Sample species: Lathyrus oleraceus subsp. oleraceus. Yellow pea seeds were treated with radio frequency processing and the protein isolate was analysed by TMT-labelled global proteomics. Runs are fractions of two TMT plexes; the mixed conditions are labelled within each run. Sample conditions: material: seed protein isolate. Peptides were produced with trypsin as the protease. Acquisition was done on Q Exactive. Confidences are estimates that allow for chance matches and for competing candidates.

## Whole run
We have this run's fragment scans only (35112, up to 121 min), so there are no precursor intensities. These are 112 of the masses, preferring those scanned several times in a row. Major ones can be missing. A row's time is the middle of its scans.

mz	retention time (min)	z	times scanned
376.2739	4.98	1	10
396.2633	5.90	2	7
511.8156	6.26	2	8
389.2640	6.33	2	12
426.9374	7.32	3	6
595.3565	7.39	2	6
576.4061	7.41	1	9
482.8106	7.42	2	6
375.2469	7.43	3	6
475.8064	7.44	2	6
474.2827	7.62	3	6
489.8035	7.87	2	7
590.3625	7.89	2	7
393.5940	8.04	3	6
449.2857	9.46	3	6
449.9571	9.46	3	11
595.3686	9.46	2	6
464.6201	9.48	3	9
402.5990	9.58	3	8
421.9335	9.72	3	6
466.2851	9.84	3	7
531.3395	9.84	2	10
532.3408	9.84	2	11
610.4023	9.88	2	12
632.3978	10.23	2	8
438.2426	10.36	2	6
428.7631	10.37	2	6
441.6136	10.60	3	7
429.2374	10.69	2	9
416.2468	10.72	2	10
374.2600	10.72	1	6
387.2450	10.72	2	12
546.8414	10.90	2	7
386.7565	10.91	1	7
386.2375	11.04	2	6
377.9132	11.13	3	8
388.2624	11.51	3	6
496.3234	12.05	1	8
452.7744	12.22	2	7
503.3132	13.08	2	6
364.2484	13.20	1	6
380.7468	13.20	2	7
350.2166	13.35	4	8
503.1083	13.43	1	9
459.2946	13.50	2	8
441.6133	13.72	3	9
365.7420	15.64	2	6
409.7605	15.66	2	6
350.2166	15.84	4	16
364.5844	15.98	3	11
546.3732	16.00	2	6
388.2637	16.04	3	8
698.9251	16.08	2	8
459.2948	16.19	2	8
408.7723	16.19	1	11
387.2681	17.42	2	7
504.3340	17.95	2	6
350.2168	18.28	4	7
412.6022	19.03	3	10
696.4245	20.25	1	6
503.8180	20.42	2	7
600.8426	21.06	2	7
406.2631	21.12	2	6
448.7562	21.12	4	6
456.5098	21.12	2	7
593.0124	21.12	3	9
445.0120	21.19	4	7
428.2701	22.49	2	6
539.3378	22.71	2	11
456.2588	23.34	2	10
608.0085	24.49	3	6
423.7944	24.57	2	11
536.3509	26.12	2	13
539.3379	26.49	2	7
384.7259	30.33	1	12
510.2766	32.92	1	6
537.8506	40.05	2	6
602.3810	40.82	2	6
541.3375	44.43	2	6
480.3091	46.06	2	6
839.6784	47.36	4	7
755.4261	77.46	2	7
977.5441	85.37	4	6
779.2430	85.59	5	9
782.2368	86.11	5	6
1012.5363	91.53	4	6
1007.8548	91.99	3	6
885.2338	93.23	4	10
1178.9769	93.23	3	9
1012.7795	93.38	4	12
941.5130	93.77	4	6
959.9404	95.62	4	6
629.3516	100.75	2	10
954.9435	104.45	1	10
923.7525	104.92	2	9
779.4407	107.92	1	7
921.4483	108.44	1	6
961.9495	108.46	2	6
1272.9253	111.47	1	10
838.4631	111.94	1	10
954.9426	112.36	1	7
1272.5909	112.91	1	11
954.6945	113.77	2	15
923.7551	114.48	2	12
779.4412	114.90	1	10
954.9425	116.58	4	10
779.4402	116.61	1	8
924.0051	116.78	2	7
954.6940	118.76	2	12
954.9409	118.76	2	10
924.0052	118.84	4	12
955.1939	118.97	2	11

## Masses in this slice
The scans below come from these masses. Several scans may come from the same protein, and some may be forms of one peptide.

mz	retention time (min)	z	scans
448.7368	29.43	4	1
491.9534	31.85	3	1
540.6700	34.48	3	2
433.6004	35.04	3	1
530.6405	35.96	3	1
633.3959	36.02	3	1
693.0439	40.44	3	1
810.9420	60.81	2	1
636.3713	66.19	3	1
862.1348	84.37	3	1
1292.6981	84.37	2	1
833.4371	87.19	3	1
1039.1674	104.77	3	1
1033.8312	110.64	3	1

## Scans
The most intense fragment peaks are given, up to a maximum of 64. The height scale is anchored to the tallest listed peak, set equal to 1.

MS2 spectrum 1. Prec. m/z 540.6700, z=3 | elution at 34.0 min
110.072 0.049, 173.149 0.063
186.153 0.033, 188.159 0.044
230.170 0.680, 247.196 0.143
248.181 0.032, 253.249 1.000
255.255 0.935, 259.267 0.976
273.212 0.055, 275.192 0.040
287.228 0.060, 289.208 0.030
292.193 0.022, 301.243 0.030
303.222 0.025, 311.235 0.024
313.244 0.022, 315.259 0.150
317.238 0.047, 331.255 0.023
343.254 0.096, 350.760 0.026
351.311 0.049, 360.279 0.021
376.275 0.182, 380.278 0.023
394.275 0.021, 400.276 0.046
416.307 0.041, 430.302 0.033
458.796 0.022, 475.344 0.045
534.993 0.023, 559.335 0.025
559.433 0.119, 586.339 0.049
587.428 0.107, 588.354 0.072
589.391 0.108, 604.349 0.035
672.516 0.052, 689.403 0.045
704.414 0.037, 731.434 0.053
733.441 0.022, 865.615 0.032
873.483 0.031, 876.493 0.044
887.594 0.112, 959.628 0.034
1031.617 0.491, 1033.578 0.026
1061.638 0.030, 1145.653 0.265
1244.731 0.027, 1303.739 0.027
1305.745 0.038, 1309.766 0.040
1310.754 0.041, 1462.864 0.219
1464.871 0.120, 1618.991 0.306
Rank 1: (+229.16)-K(+229.16)LSEDNVK(+229.16)
Probability: 99%
From: Ribosome-recycling factor, chloroplastic (KIW84_061683, A0A9D4W348)
Peak identities:
ion	m/z
cleaved tag	230.170
b2 2+	350.760
y1	376.275
b3 2+	394.275
b4 2+	458.796
y2	475.344
parent-NH3 3+	534.993
a1	559.433
b1	587.428
y3	589.391
a2	672.516
y4	704.414
b5	1031.617
y7	1033.578
b6	1145.653
b7	1244.731

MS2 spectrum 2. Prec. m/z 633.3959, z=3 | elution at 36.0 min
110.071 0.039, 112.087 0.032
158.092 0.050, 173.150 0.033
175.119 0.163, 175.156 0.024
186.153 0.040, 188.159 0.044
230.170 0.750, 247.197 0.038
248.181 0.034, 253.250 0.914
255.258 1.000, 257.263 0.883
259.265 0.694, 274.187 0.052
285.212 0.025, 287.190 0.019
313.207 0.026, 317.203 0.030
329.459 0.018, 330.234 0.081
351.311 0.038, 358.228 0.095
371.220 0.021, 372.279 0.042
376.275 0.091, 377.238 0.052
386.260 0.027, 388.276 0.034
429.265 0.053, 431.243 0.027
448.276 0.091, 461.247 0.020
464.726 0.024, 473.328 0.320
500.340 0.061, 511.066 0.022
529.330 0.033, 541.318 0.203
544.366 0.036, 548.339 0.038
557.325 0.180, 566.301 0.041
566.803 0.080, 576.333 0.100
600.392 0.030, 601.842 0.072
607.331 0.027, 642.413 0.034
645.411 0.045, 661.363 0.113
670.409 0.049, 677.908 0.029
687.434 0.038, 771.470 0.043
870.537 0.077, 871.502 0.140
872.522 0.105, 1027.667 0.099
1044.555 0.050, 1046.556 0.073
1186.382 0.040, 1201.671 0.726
Rank 1: (+229.16)-QAQLK(+229.16)PETAPK(+229.16)
Probability: 90%
From: Cyanate hydratase (CYN, A0A9D4W7E6)
Peak identities:
ion	m/z
cleaved tag	230.170
a1	330.234
b1	358.228
y1	376.275
b2	429.265
y2	473.328
a3	529.330
y3	544.366
b3	557.325
a4	642.413
y4	645.411
b4	670.409
b8 2+	677.908
y6	871.502
b5	1027.667

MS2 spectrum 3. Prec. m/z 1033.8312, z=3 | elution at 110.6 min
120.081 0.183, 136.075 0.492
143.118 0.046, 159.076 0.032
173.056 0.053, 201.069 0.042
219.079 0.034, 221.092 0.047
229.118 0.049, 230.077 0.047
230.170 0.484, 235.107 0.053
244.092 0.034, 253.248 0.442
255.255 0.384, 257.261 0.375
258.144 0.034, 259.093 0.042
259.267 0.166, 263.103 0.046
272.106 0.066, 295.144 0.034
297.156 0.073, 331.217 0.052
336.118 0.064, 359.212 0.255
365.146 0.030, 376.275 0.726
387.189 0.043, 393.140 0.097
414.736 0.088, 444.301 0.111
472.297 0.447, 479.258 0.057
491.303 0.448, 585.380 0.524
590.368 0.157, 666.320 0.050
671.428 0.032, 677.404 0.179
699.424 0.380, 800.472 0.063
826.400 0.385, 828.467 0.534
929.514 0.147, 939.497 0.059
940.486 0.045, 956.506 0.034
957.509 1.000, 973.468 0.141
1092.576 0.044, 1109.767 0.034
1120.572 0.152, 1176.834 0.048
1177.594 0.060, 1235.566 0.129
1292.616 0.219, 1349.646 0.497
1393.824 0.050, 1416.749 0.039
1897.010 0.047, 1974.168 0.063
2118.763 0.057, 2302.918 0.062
Rank 1: [+229.1629]-EIINEEYGDGIMSAIDFFC[+45.9877]SVDK[+229.1629]
Probability: 90%
From: Cyanate hydratase (CYN, A0A9D4W7E6)
Peak identities:
ion	m/z
Imm-F	120.081
Imm-Y	136.075
internal-SA	159.076
internal-GD	173.056
internal-MS-H2O	201.069
internal-MS	219.079
internal-YG	221.092
internal-ID	229.118
internal-GDG	230.077
cleaved tag	230.170
internal-DF-CO	235.107
internal-NE	244.092
internal-EE	259.093
internal-DF	263.103
internal-FF	295.144
a1	331.217
internal-YGD	336.118
b1	359.212
y1	376.275
internal-SAID	387.189
internal-YGDG	393.140
a2	444.301
b2	472.297
y2	491.303
b3	585.380
y3	590.368
y9-NH3 2+	666.320
a4	671.428
y4	677.404
b4	699.424
a5	800.472
y5	826.400
b5	828.467
a6	929.514
b6-H2O	939.497
b6-NH3	940.486
b6	957.509
y6	973.468
a7	1092.576
b7	1120.572
b8	1177.594
y8	1235.566
b9	1292.616
b10	1349.646

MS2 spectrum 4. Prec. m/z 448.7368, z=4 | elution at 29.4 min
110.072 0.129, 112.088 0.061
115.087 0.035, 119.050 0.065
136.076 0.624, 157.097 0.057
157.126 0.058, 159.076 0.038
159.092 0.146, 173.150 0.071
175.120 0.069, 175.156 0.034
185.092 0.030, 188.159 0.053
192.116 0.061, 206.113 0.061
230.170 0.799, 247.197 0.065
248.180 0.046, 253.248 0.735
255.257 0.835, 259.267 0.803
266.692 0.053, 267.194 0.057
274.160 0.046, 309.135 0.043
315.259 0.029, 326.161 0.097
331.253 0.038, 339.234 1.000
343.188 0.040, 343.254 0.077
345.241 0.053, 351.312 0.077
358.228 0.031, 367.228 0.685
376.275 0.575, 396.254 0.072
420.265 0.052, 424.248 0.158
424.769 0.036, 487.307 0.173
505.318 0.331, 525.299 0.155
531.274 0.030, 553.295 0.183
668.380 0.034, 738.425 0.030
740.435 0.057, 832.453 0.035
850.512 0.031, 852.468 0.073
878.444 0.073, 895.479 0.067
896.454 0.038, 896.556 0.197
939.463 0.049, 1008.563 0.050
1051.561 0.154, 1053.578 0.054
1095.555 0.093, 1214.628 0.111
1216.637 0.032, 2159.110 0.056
Rank 1: no reliable match

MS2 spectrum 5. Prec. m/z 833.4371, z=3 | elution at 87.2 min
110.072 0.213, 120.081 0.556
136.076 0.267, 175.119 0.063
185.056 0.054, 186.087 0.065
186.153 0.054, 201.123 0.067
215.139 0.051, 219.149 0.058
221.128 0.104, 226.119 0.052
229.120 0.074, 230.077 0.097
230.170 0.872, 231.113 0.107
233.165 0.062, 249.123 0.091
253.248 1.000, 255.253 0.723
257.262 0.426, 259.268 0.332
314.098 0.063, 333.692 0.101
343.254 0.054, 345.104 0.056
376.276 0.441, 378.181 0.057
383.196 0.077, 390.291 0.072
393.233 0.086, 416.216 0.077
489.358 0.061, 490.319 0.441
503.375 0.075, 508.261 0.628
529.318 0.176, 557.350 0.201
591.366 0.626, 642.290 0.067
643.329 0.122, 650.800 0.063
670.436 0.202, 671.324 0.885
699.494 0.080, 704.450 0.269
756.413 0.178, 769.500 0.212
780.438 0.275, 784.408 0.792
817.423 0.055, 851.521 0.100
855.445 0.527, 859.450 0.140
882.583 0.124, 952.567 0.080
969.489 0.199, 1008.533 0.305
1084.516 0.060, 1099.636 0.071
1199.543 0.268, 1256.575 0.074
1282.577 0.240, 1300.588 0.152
Rank 1: (+229.16)-YDYIANDDTVFTFLTNK(+229.16)
Probability: 99%
From: Prolyl endopeptidase (KIW84_050379, A0A9D4WH88)
Peak identities:
ion	m/z
Imm-F	120.081
Imm-Y	136.076
internal-AN	186.087
internal-TV	201.123
internal-LT	215.139
internal-FT-CO	221.128
internal-ND	230.077
cleaved tag	230.170
internal-FT-H2O	231.113
internal-FT	249.123
internal-NDD	345.104
y1	376.276
b1	393.233
y2	490.319
b2	508.261
y3	591.366
a3	643.329
b3	671.324
y4	704.450
a4	756.413
b4	784.408
y5	851.521
b5	855.445
y6	952.567
b6	969.489
b7	1084.516
y7	1099.636
b8	1199.543
b9-H2O	1282.577
b9	1300.588

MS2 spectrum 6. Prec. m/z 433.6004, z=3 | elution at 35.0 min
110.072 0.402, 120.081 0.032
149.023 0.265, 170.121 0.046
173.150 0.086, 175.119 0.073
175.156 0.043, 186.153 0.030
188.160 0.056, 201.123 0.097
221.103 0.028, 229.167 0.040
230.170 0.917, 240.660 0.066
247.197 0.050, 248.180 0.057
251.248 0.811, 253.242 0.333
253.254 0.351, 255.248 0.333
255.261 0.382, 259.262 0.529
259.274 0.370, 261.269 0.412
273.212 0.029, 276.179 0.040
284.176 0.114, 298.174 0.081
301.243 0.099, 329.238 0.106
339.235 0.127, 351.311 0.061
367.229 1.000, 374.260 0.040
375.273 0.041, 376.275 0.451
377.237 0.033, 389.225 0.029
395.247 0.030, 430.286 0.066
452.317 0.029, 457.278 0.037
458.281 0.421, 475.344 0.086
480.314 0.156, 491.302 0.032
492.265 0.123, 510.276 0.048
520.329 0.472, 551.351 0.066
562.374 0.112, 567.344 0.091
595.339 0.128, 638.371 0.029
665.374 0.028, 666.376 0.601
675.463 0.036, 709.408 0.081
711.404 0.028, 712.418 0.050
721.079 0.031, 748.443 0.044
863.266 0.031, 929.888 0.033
Rank 1: (+229.16)-HIADLSGK(+229.16)
Probability: 95%
From: phosphopyruvate hydratase (KIW84_020109, A0A9D4Y9L9)
Peak identities:
ion	m/z
Imm-H	110.072
cleaved tag	230.170
b2 2+	240.660
b3 2+	276.179
a1	339.235
b1	367.229
y1	376.275
a2	452.317
b2	480.314
y3	520.329
b3	551.351
b4	666.376
y5	748.443

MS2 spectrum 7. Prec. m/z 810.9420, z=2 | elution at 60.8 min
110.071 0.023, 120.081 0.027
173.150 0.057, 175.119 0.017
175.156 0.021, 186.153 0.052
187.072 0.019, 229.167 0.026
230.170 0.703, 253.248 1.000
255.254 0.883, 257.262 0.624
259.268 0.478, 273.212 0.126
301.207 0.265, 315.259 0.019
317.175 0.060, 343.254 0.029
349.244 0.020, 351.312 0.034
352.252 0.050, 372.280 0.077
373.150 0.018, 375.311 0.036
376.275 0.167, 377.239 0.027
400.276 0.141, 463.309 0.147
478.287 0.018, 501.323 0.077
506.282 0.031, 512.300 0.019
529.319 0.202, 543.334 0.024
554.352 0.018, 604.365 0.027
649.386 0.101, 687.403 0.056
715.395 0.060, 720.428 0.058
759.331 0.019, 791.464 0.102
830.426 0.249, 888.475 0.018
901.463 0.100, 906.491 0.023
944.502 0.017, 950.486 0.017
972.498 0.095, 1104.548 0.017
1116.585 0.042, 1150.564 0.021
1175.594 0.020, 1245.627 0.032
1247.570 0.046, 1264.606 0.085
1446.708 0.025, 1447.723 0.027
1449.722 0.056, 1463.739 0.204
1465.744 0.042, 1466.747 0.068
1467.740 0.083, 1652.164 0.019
Rank 1: (+229.16)-AVEWDAAWSK(+229.16)
Probability: 99%
From: Asparagine synthetase [glutamine-hydrolyzing] (KIW84_052709, A0A9D5ACB3)
Peak identities:
ion	m/z
cleaved tag	230.170
a1	273.212
b1	301.207
a2	372.280
internal-WDA	373.150
y1	376.275
b2	400.276
y2	463.309
a3	501.323
b3	529.319
y3	649.386
a4	687.403
b4	715.395
y4	720.428
y5	791.464
b5	830.426
y6-H2O	888.475
b6	901.463
y6	906.491
a7	944.502
b7	972.498

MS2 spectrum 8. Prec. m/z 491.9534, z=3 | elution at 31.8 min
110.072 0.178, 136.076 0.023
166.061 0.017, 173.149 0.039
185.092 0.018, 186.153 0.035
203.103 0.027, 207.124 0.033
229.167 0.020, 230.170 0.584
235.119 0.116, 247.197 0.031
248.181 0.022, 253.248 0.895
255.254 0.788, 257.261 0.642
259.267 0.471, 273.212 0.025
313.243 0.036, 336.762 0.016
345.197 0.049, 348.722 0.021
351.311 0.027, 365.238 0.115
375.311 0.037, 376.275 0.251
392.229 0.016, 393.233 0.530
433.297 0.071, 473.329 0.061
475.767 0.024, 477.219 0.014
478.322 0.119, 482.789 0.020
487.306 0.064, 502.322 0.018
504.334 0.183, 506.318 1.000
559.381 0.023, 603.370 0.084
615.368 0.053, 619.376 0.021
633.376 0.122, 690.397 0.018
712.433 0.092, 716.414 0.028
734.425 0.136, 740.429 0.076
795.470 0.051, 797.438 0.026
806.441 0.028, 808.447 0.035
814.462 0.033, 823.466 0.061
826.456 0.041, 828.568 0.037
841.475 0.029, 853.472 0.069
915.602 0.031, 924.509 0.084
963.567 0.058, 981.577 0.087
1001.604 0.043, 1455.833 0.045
Rank 1: (+229.16)-YLPHTEQK(+229.16)
Probability: 99%
From: Cyanate hydratase (CYN, A0A9D4W7E6)
Peak identities:
ion	m/z
Imm-H	110.072
Imm-Y	136.076
cleaved tag	230.170
a1	365.238
y1	376.275
b1	393.233
y6-H2O 2+	475.767
a2	478.322
y2-NH3	487.306
y2	504.334
b2	506.318
b3	603.370
y3-H2O	615.368
y3	633.376
a4	712.433
y4-H2O	716.414
y4	734.425
b4	740.429
b5-H2O	823.466
b5	841.475
y5-H2O	853.472

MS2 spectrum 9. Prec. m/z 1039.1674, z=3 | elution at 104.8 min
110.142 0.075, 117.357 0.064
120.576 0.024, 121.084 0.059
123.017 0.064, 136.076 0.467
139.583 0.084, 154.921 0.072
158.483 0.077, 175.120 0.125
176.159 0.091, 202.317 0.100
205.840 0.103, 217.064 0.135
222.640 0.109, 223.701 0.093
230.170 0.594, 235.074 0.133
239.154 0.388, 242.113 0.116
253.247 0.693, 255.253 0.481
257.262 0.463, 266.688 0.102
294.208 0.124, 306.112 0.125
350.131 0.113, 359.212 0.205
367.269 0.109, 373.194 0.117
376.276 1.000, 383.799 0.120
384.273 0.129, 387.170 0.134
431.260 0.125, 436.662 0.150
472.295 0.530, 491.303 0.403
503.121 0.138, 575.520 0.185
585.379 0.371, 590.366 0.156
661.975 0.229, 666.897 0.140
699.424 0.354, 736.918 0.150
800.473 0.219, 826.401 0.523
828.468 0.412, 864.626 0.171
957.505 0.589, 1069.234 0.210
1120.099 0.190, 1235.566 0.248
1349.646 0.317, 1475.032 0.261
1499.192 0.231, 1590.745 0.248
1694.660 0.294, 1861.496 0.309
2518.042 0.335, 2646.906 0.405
Relative to scan 3, this peptide measures about 16.01 Da heavier. Recurring here: scan 3's b5, b6, b10, y1, y2, y3, y5 and y8.
Rank 1: [+229.1629]-EIINEEYGDGIM[+15.9949]SAIDFFC[+45.9877]SVDK[+229.1629]
Probability: 90%
From: Cyanate hydratase (CYN, A0A9D4W7E6)
Peak identities:
ion	m/z
Imm-Y	136.076
cleaved tag	230.170
internal-M[+15.9949]SA	306.112
b1	359.212
y1	376.276
b2	472.295
y2	491.303
b3	585.379
y3	590.366
b4	699.424
a5	800.473
y5	826.401
b5	828.468
b6	957.505
y8	1235.566
b10	1349.646

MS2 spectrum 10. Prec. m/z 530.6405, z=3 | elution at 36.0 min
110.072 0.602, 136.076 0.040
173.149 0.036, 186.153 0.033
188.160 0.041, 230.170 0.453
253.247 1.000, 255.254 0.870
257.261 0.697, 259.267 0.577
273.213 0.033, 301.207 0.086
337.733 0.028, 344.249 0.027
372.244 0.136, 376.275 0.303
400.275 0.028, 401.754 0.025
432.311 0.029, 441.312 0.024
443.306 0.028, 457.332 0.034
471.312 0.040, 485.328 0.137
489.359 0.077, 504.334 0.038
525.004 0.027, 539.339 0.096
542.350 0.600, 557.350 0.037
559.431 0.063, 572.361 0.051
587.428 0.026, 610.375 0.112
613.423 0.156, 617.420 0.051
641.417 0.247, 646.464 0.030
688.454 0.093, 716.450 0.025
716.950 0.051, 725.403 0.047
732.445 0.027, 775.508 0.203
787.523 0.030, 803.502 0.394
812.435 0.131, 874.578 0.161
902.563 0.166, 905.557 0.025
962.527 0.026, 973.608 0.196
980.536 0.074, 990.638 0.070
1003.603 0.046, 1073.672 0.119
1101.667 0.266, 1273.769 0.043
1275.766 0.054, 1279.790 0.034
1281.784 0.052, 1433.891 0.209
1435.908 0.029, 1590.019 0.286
Rank 1: (+229.16)-AALGVHSDAYK(+229.16)
Probability: 99%
From: Asparagine synthetase [glutamine-hydrolyzing] (KIW84_052709, A0A9D5ACB3)
Peak identities:
ion	m/z
Imm-H	110.072
Imm-Y	136.076
cleaved tag	230.170
a1	273.213
b1	301.207
a2	344.249
b2	372.244
y1	376.275
a3	457.332
b3	485.328
y2	539.339
b4	542.350
y3	610.375
a5	613.423
b5	641.417
y4	725.403
y5	812.435
b8-H2O	962.527
b8	980.536
Probable second peptide in the scan: (+229.16)-K(+229.16)SEVAQIK(+229.16)/3 at m/z 530.68, with y2 489.359, y3 617.420, y4 688.454, y5 787.523, b3 803.502, b5 973.608, y7 1003.603, b6 1101.667

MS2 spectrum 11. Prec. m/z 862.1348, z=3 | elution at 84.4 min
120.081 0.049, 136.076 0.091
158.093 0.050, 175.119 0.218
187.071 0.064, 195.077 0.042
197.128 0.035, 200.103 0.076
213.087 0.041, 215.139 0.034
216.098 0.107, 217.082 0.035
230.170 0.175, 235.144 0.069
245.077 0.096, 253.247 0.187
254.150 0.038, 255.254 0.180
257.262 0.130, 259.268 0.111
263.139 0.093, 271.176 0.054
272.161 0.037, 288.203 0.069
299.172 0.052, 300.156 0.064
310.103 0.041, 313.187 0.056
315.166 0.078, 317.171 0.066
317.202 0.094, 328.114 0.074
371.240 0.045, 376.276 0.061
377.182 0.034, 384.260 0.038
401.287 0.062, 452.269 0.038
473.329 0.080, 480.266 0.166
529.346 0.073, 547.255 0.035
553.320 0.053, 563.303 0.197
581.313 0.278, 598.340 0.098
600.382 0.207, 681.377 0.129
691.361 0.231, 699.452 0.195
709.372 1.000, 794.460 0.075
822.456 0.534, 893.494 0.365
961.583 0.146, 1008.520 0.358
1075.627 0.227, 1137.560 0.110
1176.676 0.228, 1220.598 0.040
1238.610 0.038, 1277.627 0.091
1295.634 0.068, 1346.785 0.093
Rank 1: (+229.16)-SYTQLADETGLTNVYVAQLLR
Probability: 99%
From: Cyanate hydratase (CYN, A0A9D4W7E6)
Peak identities:
ion	m/z
Imm-Y	136.076
y1-NH3	158.093
y1	175.119
internal-AD	187.071
internal-LT-H2O	197.128
internal-AQ	200.103
internal-LT	215.139
internal-TN	216.098
internal-DE-CO	217.082
cleaved tag	230.170
internal-VY-CO	235.144
internal-DE	245.077
internal-TGL-H2O	254.150
internal-VY	263.139
y2-NH3	271.176
internal-TGL	272.161
y2	288.203
internal-VAQ	299.172
internal-LAD	300.156
internal-QLA	313.187
internal-TNV	315.166
b1	317.202
internal-NVY	377.182
y3-NH3	384.260
y3	401.287
a2	452.269
b2	480.266
y4	529.346
a3	553.320
b3-H2O	563.303
b3	581.313
y5	600.382
a4	681.377
b4-H2O	691.361
y6	699.452
b4	709.372
a5	794.460
b5	822.456
b6	893.494
y8	961.583
b7	1008.520
y9	1075.627
b8	1137.560
y10	1176.676
b9-H2O	1220.598
b9	1238.610
b10-H2O	1277.627
b10	1295.634
y12	1346.785

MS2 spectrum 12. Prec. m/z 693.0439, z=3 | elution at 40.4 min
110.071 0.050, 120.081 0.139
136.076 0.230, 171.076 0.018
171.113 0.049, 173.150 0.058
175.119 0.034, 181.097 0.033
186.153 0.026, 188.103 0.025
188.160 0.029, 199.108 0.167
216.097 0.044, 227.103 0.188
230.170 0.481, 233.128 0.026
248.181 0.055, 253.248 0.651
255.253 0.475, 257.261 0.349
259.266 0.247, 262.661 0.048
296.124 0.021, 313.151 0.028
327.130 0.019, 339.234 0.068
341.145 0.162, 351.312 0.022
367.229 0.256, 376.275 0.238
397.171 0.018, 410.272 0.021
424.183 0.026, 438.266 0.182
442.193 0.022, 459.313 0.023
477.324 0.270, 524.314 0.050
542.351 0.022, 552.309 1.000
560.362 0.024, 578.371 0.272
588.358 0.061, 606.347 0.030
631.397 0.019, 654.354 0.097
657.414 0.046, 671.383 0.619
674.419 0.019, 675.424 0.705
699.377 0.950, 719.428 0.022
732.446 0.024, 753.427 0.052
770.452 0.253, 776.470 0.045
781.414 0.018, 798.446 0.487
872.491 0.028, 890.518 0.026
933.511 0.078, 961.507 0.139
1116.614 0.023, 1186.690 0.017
Rank 1: (+229.16)-HANFVYPENTPTTK(+229.16)
Probability: 99%
From: Asparagine synthetase [glutamine-hydrolyzing] (KIW84_052709, A0A9D5ACB3)
Peak identities:
ion	m/z
Imm-H	110.071
Imm-F	120.081
Imm-Y	136.076
internal-TP-CO	171.113
internal-TP-H2O	181.097
internal-NT-CO	188.103
internal-TP	199.108
internal-NT	216.097
internal-PE	227.103
cleaved tag	230.170
internal-NTP	313.151
a1	339.234
internal-PEN	341.145
b1	367.229
y1	376.275
a2	410.272
b2	438.266
internal-PENT	442.193
y2-H2O	459.313
y2	477.324
a3	524.314
b3	552.309
y3-H2O	560.362
y3	578.371
y4-H2O	657.414
a4	671.383
y4	675.424
b4	699.377
a5	770.452
y5	776.470
b5-NH3	781.414
b5	798.446
y6	890.518
a6	933.511
b6	961.507
y8	1116.614

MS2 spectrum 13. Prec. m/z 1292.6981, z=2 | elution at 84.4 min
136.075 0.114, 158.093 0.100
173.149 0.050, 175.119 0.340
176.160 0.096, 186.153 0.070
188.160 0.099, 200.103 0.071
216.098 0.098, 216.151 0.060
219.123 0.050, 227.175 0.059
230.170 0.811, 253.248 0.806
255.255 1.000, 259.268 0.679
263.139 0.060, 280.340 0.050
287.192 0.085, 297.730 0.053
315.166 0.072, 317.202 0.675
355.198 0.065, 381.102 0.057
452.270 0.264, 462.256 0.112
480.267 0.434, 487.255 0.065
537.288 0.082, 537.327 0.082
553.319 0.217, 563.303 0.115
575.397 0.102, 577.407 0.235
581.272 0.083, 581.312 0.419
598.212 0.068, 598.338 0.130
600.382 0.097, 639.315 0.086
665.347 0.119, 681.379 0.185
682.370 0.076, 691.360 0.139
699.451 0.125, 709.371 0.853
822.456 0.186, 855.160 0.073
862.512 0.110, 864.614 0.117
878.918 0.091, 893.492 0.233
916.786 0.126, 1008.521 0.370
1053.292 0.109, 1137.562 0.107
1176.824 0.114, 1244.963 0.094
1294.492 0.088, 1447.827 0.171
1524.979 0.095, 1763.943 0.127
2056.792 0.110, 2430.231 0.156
Same neutral mass as scan 11, in a different charge state and at about the same time. The peaks in common include scan 11's b4, b5, b6, b7, b8, y1, y5 and y6.
Rank 1: (+229.16)-SYTQLADETGLTNVYVAQLLR
Probability: 99%
From: Cyanate hydratase (CYN, A0A9D4W7E6)
Peak identities:
ion	m/z
Imm-Y	136.075
y1-NH3	158.093
y1	175.119
internal-AQ	200.103
internal-TN	216.098
internal-LL	227.175
cleaved tag	230.170
internal-VY	263.139
internal-TNV	315.166
b1	317.202
a2	452.270
b2-H2O	462.256
b2	480.267
a3	553.319
b3-H2O	563.303
b3	581.312
y5	600.382
a4	681.379
b4-H2O	691.360
y6	699.451
b4	709.371
b5	822.456
y7	862.512
b6	893.492
b7	1008.521
b8	1137.562
y13	1447.827

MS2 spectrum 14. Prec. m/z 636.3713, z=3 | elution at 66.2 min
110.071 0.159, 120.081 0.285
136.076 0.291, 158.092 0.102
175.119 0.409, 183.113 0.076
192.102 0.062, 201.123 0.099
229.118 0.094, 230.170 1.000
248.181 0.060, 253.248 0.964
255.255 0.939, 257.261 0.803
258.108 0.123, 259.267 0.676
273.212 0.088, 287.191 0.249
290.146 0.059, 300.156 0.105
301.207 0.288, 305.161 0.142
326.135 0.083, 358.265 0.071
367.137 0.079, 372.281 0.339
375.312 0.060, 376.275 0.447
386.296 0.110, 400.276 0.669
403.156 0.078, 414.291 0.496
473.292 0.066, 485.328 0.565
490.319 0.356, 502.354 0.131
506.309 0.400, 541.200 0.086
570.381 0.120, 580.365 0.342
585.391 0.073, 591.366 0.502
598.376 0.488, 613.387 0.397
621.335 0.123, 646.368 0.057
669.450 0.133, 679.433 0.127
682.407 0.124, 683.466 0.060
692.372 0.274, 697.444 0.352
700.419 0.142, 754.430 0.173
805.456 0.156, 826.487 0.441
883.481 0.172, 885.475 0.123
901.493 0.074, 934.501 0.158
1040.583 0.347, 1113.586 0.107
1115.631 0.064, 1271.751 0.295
Rank 1: (+229.16)-GIPTVEVDLYTNK(+229.16)
Probability: 99%
From: phosphopyruvate hydratase (KIW84_020109, A0A9D4Y9L9)
Peak identities:
ion	m/z
Imm-Y	136.076
cleaved tag	230.170
b1	287.191
y1-H2O	358.265
a2	372.281
y1	376.275
b2	400.276
y2-NH3	473.292
y2	490.319
a4	570.381
b4-H2O	580.365
y3	591.366
b4	598.376
a5	669.450
b5-H2O	679.433
b5	697.444
y4	754.430
b6	826.487
b8	1040.583
Probable second peptide in the scan: (+229.16)-AIAQSNSAEIADALFR/3 at m/z 636.01, with y1 175.119, b2 414.291, b3 485.328, y4 506.309, b4 613.387, y5 621.335, y6 692.372, b5 700.419, y7 805.456, b7 901.493, y8 934.501

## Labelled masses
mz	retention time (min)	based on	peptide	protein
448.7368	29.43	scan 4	unassigned	-
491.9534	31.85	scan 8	(+229.16)-YLPHTEQK(+229.16)	CYN
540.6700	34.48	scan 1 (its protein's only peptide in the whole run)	(+229.16)-K(+229.16)LSEDNVK(+229.16)	Ribosome-recycling factor, chloroplastic (A0A9D4W348) (rests on one peptide)
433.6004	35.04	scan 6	(+229.16)-HIADLSGK(+229.16)	phosphopyruvate hydratase (A0A9D4Y9L9)
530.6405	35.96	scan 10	(+229.16)-AALGVHSDAYK(+229.16)	Asparagine synthetase [glutamine-hydrolyzing] (A0A9D5ACB3)
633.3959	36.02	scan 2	(+229.16)-QAQLK(+229.16)PETAPK(+229.16)	CYN
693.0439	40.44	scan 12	(+229.16)-HANFVYPENTPTTK(+229.16)	Asparagine synthetase [glutamine-hydrolyzing] (A0A9D5ACB3)
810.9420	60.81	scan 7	(+229.16)-AVEWDAAWSK(+229.16)	Asparagine synthetase [glutamine-hydrolyzing] (A0A9D5ACB3)
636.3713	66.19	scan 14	(+229.16)-GIPTVEVDLYTNK(+229.16)	phosphopyruvate hydratase (A0A9D4Y9L9)
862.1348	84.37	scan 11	(+229.16)-SYTQLADETGLTNVYVAQLLR	CYN
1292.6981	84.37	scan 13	(+229.16)-SYTQLADETGLTNVYVAQLLR	CYN
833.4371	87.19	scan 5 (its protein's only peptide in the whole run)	(+229.16)-YDYIANDDTVFTFLTNK(+229.16)	Prolyl endopeptidase (A0A9D4WH88) (rests on one peptide)
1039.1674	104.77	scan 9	[+229.1629]-EIINEEYGDGIM[+15.9949]SAIDFFC[+45.9877]SVDK[+229.1629]	CYN
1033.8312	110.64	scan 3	[+229.1629]-EIINEEYGDGIMSAIDFFC[+45.9877]SVDK[+229.1629]	CYN

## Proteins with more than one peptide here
- Scans 2, 3, 8, 9, 11 and 13: 4 peptides of Cyanate hydratase (CYN, A0A9D4W7E6). These scans cover residues 22-42, 44-54, 104-126 and 144-151 of its 165 residues.
- Scans 6 and 14: 2 peptides of phosphopyruvate hydratase (KIW84_020109, A0A9D4Y9L9). These scans cover residues 60-72 and 175-182 of its 473 residues.
- Scans 7, 10 and 12: 3 peptides of Asparagine synthetase [glutamine-hydrolyzing] (KIW84_052709, A0A9D5ACB3). These scans cover residues 480-493, 528-537 and 545-555 of its 570 residues.